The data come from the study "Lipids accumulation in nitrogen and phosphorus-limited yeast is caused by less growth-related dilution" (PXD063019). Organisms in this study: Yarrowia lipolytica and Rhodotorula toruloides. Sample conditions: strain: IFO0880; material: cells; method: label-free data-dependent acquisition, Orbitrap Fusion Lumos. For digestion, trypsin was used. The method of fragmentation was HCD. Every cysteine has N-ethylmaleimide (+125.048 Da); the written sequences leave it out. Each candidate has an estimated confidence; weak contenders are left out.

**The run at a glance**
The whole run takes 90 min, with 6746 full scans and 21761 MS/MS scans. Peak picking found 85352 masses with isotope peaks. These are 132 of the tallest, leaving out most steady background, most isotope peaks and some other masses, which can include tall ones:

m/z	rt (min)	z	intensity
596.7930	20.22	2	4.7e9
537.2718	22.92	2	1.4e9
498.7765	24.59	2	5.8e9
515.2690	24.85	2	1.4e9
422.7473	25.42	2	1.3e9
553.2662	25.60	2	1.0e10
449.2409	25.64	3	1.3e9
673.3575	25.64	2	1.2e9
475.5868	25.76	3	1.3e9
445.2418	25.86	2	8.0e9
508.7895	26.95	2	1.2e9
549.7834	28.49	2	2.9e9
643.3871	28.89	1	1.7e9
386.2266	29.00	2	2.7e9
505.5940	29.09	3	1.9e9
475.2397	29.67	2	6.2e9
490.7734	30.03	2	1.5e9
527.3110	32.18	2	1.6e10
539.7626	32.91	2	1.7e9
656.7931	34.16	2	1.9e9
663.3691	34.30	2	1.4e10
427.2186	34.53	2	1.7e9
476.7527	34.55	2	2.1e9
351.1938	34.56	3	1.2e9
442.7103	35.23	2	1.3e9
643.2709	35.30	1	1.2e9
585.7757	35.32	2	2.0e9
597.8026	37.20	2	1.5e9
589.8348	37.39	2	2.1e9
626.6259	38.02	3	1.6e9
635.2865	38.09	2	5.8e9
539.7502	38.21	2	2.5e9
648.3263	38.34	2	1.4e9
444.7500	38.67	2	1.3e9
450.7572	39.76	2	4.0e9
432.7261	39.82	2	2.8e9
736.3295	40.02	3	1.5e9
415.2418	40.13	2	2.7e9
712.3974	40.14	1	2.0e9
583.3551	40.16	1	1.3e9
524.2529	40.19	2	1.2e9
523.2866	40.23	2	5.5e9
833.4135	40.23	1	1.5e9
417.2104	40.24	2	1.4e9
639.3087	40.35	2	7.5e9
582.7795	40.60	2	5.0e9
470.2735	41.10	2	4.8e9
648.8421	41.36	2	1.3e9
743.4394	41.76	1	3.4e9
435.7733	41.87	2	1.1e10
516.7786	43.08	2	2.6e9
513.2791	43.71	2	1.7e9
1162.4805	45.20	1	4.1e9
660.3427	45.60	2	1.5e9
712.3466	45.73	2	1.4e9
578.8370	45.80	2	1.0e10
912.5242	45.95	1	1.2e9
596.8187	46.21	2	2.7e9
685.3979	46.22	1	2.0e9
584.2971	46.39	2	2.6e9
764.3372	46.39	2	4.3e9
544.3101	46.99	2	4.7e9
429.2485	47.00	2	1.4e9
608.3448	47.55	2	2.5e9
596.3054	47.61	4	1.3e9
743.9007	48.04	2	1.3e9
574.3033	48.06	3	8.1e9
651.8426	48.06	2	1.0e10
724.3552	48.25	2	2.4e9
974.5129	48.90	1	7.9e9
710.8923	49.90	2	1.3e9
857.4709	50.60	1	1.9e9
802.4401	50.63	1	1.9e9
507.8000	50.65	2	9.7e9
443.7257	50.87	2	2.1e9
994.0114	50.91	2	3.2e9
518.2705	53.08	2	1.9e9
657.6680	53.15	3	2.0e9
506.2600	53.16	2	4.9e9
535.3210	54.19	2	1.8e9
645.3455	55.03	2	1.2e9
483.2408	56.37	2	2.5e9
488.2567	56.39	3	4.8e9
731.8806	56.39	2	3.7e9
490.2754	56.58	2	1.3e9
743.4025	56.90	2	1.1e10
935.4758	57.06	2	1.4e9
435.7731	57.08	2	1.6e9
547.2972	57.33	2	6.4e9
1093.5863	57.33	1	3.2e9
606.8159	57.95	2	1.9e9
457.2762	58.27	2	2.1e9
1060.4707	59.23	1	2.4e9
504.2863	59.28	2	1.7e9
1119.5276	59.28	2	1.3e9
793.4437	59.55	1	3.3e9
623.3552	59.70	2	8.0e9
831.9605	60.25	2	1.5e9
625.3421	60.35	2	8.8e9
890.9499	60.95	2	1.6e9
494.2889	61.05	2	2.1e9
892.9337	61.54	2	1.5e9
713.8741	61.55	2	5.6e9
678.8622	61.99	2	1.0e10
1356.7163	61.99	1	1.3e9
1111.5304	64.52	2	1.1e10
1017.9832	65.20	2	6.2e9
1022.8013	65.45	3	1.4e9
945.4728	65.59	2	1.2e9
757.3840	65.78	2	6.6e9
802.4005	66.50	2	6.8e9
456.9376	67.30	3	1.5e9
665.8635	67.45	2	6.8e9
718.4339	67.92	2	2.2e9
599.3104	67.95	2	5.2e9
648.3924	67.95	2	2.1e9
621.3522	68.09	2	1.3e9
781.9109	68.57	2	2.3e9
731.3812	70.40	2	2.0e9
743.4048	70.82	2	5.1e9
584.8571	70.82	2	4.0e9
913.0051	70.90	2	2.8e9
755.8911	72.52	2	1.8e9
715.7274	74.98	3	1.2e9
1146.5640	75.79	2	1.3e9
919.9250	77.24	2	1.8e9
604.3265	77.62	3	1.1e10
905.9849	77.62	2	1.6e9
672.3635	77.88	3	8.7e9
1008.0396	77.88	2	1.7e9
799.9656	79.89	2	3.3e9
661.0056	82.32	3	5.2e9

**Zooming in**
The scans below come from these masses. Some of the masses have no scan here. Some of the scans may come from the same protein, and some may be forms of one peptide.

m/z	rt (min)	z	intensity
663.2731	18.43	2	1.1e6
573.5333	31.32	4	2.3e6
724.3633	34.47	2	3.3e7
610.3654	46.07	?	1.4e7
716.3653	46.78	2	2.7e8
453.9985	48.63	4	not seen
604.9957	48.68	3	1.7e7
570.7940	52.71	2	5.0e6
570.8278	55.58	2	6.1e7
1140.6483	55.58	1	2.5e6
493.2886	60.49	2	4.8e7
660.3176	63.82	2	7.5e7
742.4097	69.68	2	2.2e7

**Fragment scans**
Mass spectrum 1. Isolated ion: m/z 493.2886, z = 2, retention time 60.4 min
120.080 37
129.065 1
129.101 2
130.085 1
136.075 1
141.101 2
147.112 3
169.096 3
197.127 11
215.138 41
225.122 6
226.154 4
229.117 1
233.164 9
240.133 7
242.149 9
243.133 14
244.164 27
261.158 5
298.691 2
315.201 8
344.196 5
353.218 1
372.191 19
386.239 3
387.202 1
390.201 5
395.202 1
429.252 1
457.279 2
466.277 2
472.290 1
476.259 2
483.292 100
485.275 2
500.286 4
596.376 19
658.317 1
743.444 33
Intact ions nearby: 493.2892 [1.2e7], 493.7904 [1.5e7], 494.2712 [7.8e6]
Fragment matches: 147.11 [y1 +K], 244.16 [y2 +P], 315.20 [y3 +A], 386.24 [y4 +A], 483.29 [y5 +P], 242.15 [y5^2+], 596.38 [y6 +L], 298.69 [y6^2+], 743.44 [y7 +F], 243.13 [b2 +EL], 390.20 [b3 +F], 129.10 [y1-H2O], 130.09 [y1-NH3], 226.15 [y2-H2O], 225.12 [b2-H2O], 372.19 [b3-H2O], 485.28 [b4-H2O], 215.14 [a2], 141.10 [int PA-CO], 169.10 [int PA], 233.16 [int LF-CO], 240.13 [int PAA], 261.16 [int LF], 353.22 [int LPAA], 429.25 [int FLPA], 120.08 [Imm-F]
Matches:
1. ELFLPAAPK (confidence 99%)
From: Condensin complex subunit 2 (FGENESH: predicted gene_15.215, A0A0K3CQ07)

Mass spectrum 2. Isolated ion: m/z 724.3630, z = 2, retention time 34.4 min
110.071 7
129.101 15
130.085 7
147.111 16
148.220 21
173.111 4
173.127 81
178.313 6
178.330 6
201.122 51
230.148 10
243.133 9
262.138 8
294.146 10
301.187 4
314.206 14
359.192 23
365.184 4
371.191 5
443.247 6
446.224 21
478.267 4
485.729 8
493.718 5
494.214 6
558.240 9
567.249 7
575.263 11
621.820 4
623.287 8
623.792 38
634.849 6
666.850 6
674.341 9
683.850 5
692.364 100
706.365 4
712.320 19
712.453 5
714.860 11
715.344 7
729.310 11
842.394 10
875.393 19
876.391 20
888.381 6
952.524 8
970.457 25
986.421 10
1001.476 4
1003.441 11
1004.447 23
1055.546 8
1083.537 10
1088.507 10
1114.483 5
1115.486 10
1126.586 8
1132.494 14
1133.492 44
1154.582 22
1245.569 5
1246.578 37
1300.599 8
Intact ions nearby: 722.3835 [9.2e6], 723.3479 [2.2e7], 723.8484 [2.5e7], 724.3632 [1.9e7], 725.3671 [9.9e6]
Fragment matches: 147.11 [y1 +K], 294.15 [y2 +M(ox)], 365.18 [y3 +A], 478.27 [y4 +L], 666.85 [y11^2+], 729.31 [b6], 842.39 [b7 +L], 970.46 [b8 +Q], 485.73 [b8^2+], 1083.54 [b9 +L], 1154.58 [b10 +A], 129.10 [y1-H2O], 130.09 [y1-NH3], 230.15 [y2-CH4SO], 301.19 [y3-CH4SO], 634.85 [y11-CH4SO^2+], 1055.55 [a9], 1126.59 [a10], 692.36 [parent-CH4SO^2+]
Matches:
1. DRAEQELQLAM(ox)K (confidence 90%)
From: BY PROTMAP: gi|630343015|ref|XP_007860808.1| ANTH-domain-containing protein [Gloeophyllum trabeum ATCC 11539] gi|521730305|gb|EPQ60388.1| ANTH-domain-containing protein [Gloeophyllum trabeum ATCC 1... (FGENESH: predicted gene_5.306, A0A0K3CEC7)

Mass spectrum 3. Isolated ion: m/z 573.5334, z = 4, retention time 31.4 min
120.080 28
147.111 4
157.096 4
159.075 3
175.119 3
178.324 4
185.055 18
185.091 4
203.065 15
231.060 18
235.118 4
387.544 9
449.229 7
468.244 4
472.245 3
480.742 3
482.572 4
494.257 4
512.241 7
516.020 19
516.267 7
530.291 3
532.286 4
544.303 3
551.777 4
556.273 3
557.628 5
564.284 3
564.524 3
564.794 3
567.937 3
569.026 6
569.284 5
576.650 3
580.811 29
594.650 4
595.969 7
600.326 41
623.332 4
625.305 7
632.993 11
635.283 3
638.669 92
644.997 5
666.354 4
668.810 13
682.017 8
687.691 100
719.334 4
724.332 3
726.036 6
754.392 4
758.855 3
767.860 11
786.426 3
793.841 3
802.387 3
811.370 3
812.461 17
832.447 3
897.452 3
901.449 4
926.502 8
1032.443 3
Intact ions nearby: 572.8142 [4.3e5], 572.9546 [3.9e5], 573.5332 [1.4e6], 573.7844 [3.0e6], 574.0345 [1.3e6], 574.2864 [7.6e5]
Fragment matches: 147.11 [y1 +K], 812.46 [y7], 926.50 [y8 +N], 532.29 [y9^2+ +H], 580.81 [y10^2+ +P], 387.54 [y10^3+], 786.43 [y14^2+], 576.65 [y15^3+ +R], 600.33 [y16^3+ +A], 638.67 [y17^3+ +D], 687.69 [y18^3+ +F], 516.02 [y18^4+], 726.04 [y19^3+ +D], 231.06 [b2 +DD], 1032.44 [b9], 203.07 [a2], 569.03 [parent-H2O^4+], 569.28 [parent-NH3^4+], 157.10 [int PS-CO], 185.09 [int PS], 235.12 [int PH], 666.35 [int PTRPVD], 120.08 [Imm-F], 516.27 [y18^4+ iso1]
Matches:
1. DDFDARPSQVPHNPTRPVDK (confidence 99%)
From: a variant or close relative of BY PROTMAP: gi|630343015|ref|XP_007860808.1| ANTH-domain-containing protein [Gloeophyllum trabeum ATCC 11539] gi|521730305|gb|EPQ60388.1| ANTH-domain-containing protein [Gloeophyllum trabeum ATCC 1... (FGENESH: predicted gene_5.306, A0A0K3CEC7)

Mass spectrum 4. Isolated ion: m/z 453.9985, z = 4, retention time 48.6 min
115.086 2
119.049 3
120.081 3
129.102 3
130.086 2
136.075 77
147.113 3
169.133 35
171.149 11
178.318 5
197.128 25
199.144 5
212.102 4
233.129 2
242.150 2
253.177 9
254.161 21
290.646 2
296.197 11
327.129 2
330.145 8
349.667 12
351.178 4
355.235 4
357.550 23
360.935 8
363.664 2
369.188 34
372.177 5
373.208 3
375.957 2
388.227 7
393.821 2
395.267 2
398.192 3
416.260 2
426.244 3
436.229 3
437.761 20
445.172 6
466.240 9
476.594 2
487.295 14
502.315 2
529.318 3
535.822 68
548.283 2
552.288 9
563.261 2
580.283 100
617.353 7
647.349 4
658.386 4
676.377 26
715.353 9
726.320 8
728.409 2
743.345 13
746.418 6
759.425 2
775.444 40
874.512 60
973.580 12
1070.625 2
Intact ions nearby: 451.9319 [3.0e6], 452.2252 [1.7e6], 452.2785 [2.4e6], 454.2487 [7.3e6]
Fragment matches: 147.11 [y1 +K], 373.21 [y3 +PE], 676.38 [y5 +FR], 775.44 [y6 +V], 388.23 [y6^2+], 874.51 [y7 +V], 437.76 [y7^2+], 973.58 [y8 +V], 487.30 [y8^2+], 535.82 [y9^2+ +P], 357.55 [y9^3+], 617.35 [y10^2+ +Y], 254.16 [b2 +RP], 369.19 [b3 +D], 466.24 [b4 +P], 580.28 [b5 +N], 290.65 [b5^2+], 743.35 [b6 +Y], 372.18 [b6^2+], 129.10 [y1-H2O], 130.09 [y1-NH3], 351.18 [b3-H2O], 563.26 [b5-NH3], 726.32 [b6-NH3], 363.66 [b6-NH3^2+], 552.29 [a5], 715.35 [a6], 169.13 [int PV-CO], 171.15 [int VV-CO], 197.13 [int PV], 199.14 [int VV], 212.10 [int PN], 296.20 [int PVV], 327.13 [int DPN], 395.27 [int PVVV], 502.32 [int VVFR], 120.08 [Imm-F], 136.08 [Imm-Y]
Matches:
1. RPDPNYPVVVFRPEK (confidence 99%)
From: Uncharacterized protein (AAT19DRAFT_8769, A0A2T0AI56)

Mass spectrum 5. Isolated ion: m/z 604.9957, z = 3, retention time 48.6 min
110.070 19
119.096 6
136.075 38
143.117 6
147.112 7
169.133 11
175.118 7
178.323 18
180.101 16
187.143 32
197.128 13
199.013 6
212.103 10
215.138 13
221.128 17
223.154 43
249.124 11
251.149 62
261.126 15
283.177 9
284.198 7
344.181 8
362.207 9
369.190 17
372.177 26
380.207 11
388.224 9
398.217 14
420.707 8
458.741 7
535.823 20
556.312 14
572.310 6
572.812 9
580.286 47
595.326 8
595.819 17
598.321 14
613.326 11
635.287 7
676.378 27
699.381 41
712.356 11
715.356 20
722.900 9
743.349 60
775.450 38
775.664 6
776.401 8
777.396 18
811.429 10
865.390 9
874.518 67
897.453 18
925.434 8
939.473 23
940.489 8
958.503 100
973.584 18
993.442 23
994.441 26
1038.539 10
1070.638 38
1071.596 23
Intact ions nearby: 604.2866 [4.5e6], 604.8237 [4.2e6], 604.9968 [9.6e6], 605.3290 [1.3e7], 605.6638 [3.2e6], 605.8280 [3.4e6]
The same neutral mass as scan 4, at another charge and at about the same time. Recurring here: scan 4's b6^2+, y1, y5, y6, y6^2+, y7, y8 and y9^2+.
Fragment matches: 147.11 [y1 +K], 676.38 [y5], 775.45 [y6 +V], 388.22 [y6^2+], 874.52 [y7 +V], 973.58 [y8 +V], 1070.64 [y9 +P], 535.82 [y9^2+], 722.90 [y12^2+ +PNY], 369.19 [b3 +RPD], 580.29 [b5 +PN], 743.35 [b6 +Y], 372.18 [b6^2+], 420.71 [b7^2+ +P], 939.47 [b8 +V], 1038.54 [b9 +V], 715.36 [a6], 136.08 [Imm-Y]
Matches:
1. RPDPNYPVVVFRPEK (confidence 99%)
From: Uncharacterized protein (AAT19DRAFT_8769, A0A2T0AI56)

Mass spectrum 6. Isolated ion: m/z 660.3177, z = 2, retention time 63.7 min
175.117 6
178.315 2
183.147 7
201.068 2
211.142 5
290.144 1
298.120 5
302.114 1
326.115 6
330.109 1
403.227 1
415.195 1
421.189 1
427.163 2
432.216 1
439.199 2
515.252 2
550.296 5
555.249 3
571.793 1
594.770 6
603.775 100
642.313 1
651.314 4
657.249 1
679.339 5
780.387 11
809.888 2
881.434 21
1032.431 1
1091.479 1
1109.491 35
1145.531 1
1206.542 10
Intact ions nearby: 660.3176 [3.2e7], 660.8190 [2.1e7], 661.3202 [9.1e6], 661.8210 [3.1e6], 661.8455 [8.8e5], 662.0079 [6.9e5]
Fragment matches: 175.12 [y1 +R], 290.14 [y2 +D], 403.23 [y3 +I], 550.30 [y4 +F], 679.34 [y5 +E], 780.39 [y6 +T], 881.43 [y7 +T], 1109.49 [y8 +C], 555.25 [y8^2+], 1206.54 [y9 +P], 603.78 [y9^2+], 211.14 [b2 +LP], 439.20 [b3 +C], 432.22 [y7-H2O^2+], 1091.48 [y8-H2O], 594.77 [y9-H2O^2+], 421.19 [b3-H2O], 183.15 [a2], 651.31 [parent-H2O^2+], 298.12 [int PC-CO], 302.11 [int CT-CO], 326.12 [int PC], 330.11 [int CT], 427.16 [int PCT], 657.25 [int PCTTE]
Matches:
1. LPCTTEFIDR (confidence 99%)
From: Ribosomal protein L16p/L10e-domain containing protein (AAT19DRAFT_13318, A0A2T0AE58)

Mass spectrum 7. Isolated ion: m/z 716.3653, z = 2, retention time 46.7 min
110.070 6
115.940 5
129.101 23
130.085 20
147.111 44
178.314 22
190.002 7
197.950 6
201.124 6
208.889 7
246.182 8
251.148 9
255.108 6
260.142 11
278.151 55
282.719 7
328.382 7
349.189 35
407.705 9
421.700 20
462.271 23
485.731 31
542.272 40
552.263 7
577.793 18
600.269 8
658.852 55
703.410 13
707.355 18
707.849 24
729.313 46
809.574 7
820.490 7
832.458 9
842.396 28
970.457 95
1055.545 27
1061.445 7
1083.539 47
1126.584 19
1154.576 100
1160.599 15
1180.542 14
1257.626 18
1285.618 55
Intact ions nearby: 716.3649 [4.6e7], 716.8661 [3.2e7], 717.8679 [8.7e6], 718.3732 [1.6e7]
Compared with scan 2, this peptide measures about 16.00 Da lighter. Shared peaks include scan 2's b6, b7, b8, b8^2+, b9, b10 and y1. Moved by the same mass, divided by the ion's charge: that scan's y2 to 278.15, y3 to 349.19, y4 to 462.27, y11^2+ to 658.85.
Fragment matches: 147.11 [y1 +K], 278.15 [y2 +M], 349.19 [y3 +A], 462.27 [y4 +L], 703.41 [y6 +LQ], 832.46 [y7 +E], 1160.60 [y10 +AEQ], 658.85 [y11^2+ +R], 600.27 [b5], 729.31 [b6 +E], 842.40 [b7 +L], 421.70 [b7^2+], 970.46 [b8 +Q], 485.73 [b8^2+], 1083.54 [b9 +L], 542.27 [b9^2+], 1154.58 [b10 +A], 577.79 [b10^2+], 1285.62 [b11 +M], 129.10 [y1-H2O], 130.09 [y1-NH3], 260.14 [y2-H2O], 255.11 [b2-NH3], 1055.55 [a9], 1126.58 [a10], 1257.63 [a11], 707.36 [parent-H2O^2+], 707.85 [parent-NH3^2+]
Matches:
1. DRAEQELQLAMK (confidence 99%)
From: BY PROTMAP: gi|630343015|ref|XP_007860808.1| ANTH-domain-containing protein [Gloeophyllum trabeum ATCC 11539] gi|521730305|gb|EPQ60388.1| ANTH-domain-containing protein [Gloeophyllum trabeum ATCC 1... (FGENESH: predicted gene_5.306, A0A0K3CEC7)

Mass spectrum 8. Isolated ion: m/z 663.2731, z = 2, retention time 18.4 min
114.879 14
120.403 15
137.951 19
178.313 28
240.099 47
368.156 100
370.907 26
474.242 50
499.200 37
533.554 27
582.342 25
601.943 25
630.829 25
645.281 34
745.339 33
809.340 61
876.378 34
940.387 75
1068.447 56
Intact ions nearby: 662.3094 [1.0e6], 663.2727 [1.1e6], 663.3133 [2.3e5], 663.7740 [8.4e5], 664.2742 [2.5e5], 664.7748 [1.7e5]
Fragment matches: 474.24 [y4], 809.34 [y7 +MGM(ox)], 940.39 [y8 +M], 1068.45 [y9 +Q], 745.34 [y7-CH4SO], 876.38 [y8-CH4SO], 240.10 [b2-H2O], 368.16 [b3-H2O], 499.20 [b4-H2O]
Matches:
1. EQQMMGM(ox)NQGR (confidence 55%)
2. EQQMM(ox)GMNQGR (confidence 30%)
From: BY PROTMAP: gi|630343015|ref|XP_007860808.1| ANTH-domain-containing protein [Gloeophyllum trabeum ATCC 11539] gi|521730305|gb|EPQ60388.1| ANTH-domain-containing protein [Gloeophyllum trabeum ATCC 1... (FGENESH: predicted gene_5.306, A0A0K3CEC7)

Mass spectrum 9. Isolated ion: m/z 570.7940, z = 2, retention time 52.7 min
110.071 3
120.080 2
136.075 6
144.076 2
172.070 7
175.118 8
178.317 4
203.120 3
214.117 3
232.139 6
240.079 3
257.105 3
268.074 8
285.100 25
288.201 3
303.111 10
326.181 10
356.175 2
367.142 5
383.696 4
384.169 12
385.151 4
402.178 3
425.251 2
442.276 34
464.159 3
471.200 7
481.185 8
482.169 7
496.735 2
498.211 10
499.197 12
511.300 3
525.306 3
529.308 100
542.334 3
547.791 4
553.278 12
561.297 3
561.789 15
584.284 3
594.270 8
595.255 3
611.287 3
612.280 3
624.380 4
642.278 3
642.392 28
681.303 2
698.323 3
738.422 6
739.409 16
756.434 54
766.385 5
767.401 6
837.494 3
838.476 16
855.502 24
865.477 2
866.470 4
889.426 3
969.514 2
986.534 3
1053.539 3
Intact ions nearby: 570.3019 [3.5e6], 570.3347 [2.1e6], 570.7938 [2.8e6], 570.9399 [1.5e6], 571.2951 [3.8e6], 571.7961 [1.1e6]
Fragment matches: no ion series assigned
Matches: no reliable match

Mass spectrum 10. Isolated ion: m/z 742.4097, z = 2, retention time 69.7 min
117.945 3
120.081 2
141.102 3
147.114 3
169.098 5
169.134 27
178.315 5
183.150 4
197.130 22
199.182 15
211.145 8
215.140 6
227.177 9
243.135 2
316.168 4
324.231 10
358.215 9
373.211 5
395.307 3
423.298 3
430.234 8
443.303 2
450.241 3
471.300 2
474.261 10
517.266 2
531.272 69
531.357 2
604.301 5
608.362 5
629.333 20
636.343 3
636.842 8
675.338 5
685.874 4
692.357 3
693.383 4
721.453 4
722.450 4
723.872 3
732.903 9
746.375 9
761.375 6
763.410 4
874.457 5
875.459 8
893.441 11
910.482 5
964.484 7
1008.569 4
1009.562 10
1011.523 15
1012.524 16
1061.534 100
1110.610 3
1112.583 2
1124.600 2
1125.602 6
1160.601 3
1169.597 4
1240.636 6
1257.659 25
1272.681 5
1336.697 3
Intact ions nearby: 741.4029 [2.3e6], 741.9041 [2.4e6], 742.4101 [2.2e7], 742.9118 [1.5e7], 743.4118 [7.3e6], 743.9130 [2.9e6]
Fragment matches: 147.11 [y1 +K], 430.23 [y4 +PGE], 517.27 [y5 +S], 604.30 [y6 +S], 675.34 [y7 +A], 746.38 [y8 +A], 893.44 [y9 +F], 964.48 [y10 +A], 1061.53 [y11 +P], 531.27 [y11^2+], 1160.60 [y12 +V], 1257.66 [y13 +P], 629.33 [y13^2+], 685.87 [y14^2+ +L], 227.18 [b2 +LL], 324.23 [b3 +P], 423.30 [b4 +V], 1240.64 [y13-NH3], 199.18 [a2], 395.31 [a4], 141.10 [int PA-CO], 169.10 [int PA], 169.13 [int PV-CO], 183.15 [int LP-CO], 197.13 [int PV], 211.15 [int LP], 316.17 [int PAF], 120.08 [Imm-F]
Matches:
1. LLPVPAFAASSPGEK (confidence 98%)
From: Phospho-2-dehydro-3-deoxyheptonate aldolase (FGENESH: predicted gene_7.397, A0A0K3CLR7)
Likely interfering peptide: ELAGTTFAEIAMTK/2 at m/z 741.88, with 243.14 [b2], 450.24 [y4], 763.41 [y7], 910.48 [y8], 1011.52 [y9], 1169.60 [y11]

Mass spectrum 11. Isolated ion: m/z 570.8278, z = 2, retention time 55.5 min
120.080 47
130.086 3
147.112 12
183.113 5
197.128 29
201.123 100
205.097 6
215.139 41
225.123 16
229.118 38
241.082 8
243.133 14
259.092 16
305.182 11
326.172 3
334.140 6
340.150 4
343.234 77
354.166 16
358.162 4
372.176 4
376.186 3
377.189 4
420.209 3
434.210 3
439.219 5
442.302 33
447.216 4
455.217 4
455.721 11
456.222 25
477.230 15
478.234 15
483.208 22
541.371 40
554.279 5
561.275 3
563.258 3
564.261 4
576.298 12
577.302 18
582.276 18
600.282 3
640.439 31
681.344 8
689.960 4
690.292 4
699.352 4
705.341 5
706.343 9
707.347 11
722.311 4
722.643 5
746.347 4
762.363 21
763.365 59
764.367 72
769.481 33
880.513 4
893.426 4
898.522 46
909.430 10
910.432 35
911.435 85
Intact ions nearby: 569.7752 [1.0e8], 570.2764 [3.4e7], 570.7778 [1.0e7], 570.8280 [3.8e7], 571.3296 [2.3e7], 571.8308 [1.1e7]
Fragment matches: 147.11 [y1 +K], 343.23 [y3 +PV], 442.30 [y4 +V], 541.37 [y5 +V], 640.44 [y6 +V], 769.48 [y7 +E], 898.52 [y8 +E], 243.13 [b2 +EL], 372.18 [b3 +E], 600.28 [b5 +EV], 699.35 [b6 +V], 130.09 [y1-NH3], 880.51 [y8-H2O], 225.12 [b2-H2O], 354.17 [b3-H2O], 483.21 [b4-H2O], 582.28 [b5-H2O], 681.34 [b6-H2O], 215.14 [a2], 340.15 [int EEV-H2O], 358.16 [int EEV]
Matches:
1. ELEEVVVPVK (confidence 99%)
From: Condensin complex subunit 2 (FGENESH: predicted gene_15.215, A0A0K3CQ07)
Likely interfering peptide: DLFGEVGDGTK/2 at m/z 569.27, with 229.12 [b2], 305.18 [y3], 376.19 [b3], 420.21 [y4], 477.23 [y5], 576.30 [y6], 705.34 [y7], 762.36 [y8], 909.43 [y9]

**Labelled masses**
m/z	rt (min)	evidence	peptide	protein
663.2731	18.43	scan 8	EQQMMGM(ox)NQGR (site uncertain)	BY PROTMAP: gi|630343015|ref|XP_007860808.1| ANTH-domain-containing protein [Gloeophyllum trabeum ATCC 11539] gi|521730305|gb|EPQ60388.1| ANTH-domain-containing protein [Gloeophyllum trabeum ATCC 1... (A0A0K3CEC7)
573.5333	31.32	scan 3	DDFDARPSQVPHNPTRPVDK	a variant or close relative of BY PROTMAP: gi|630343015|ref|XP_007860808.1| ANTH-domain-containing protein [Gloeophyllum trabeum ATCC 11539] gi|521730305|gb|EPQ60388.1| ANTH-domain-containing protein [Gloeophyllum trabeum ATCC 1... (A0A0K3CEC7)
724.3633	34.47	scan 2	DRAEQELQLAM(ox)K	BY PROTMAP: gi|630343015|ref|XP_007860808.1| ANTH-domain-containing protein [Gloeophyllum trabeum ATCC 11539] gi|521730305|gb|EPQ60388.1| ANTH-domain-containing protein [Gloeophyllum trabeum ATCC 1... (A0A0K3CEC7)
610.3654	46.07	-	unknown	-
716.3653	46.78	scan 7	DRAEQELQLAMK	BY PROTMAP: gi|630343015|ref|XP_007860808.1| ANTH-domain-containing protein [Gloeophyllum trabeum ATCC 11539] gi|521730305|gb|EPQ60388.1| ANTH-domain-containing protein [Gloeophyllum trabeum ATCC 1... (A0A0K3CEC7)
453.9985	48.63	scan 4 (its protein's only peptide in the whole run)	RPDPNYPVVVFRPEK	Uncharacterized protein (A0A2T0AI56) (rests on one peptide)
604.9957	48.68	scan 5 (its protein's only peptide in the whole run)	RPDPNYPVVVFRPEK	Uncharacterized protein (A0A2T0AI56) (rests on one peptide)
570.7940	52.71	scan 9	unknown	-
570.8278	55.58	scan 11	ELEEVVVPVK	Condensin complex subunit 2 (A0A0K3CQ07)
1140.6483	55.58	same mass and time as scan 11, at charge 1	ELEEVVVPVK	Condensin complex subunit 2 (A0A0K3CQ07)
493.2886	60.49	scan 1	ELFLPAAPK	Condensin complex subunit 2 (A0A0K3CQ07)
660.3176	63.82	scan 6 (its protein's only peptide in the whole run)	LPCTTEFIDR	Ribosomal protein L16p/L10e-domain containing protein (A0A2T0AE58) (rests on one peptide)
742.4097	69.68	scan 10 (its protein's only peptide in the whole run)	LLPVPAFAASSPGEK	Phospho-2-dehydro-3-deoxyheptonate aldolase (A0A0K3CLR7) (rests on one peptide)

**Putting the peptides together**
- Scans 1 and 11: 2 peptides of Condensin complex subunit 2 (FGENESH: predicted gene_15.215, A0A0K3CQ07). These scans cover residues 521-529 and 716-725 of its 844 residues.
- Scans 2, 3, 7 and 8: 3 peptides of BY PROTMAP: gi|630343015|ref|XP_007860808.1| ANTH-domain-containing protein [Gloeophyllum trabeum ATCC 11539] gi|521730305|gb|EPQ60388.1| ANTH-domain-containing protein [Gloeophyllum trabeum ATCC 1... (FGENESH: predicted gene_5.306, A0A0K3CEC7) or of its close relatives.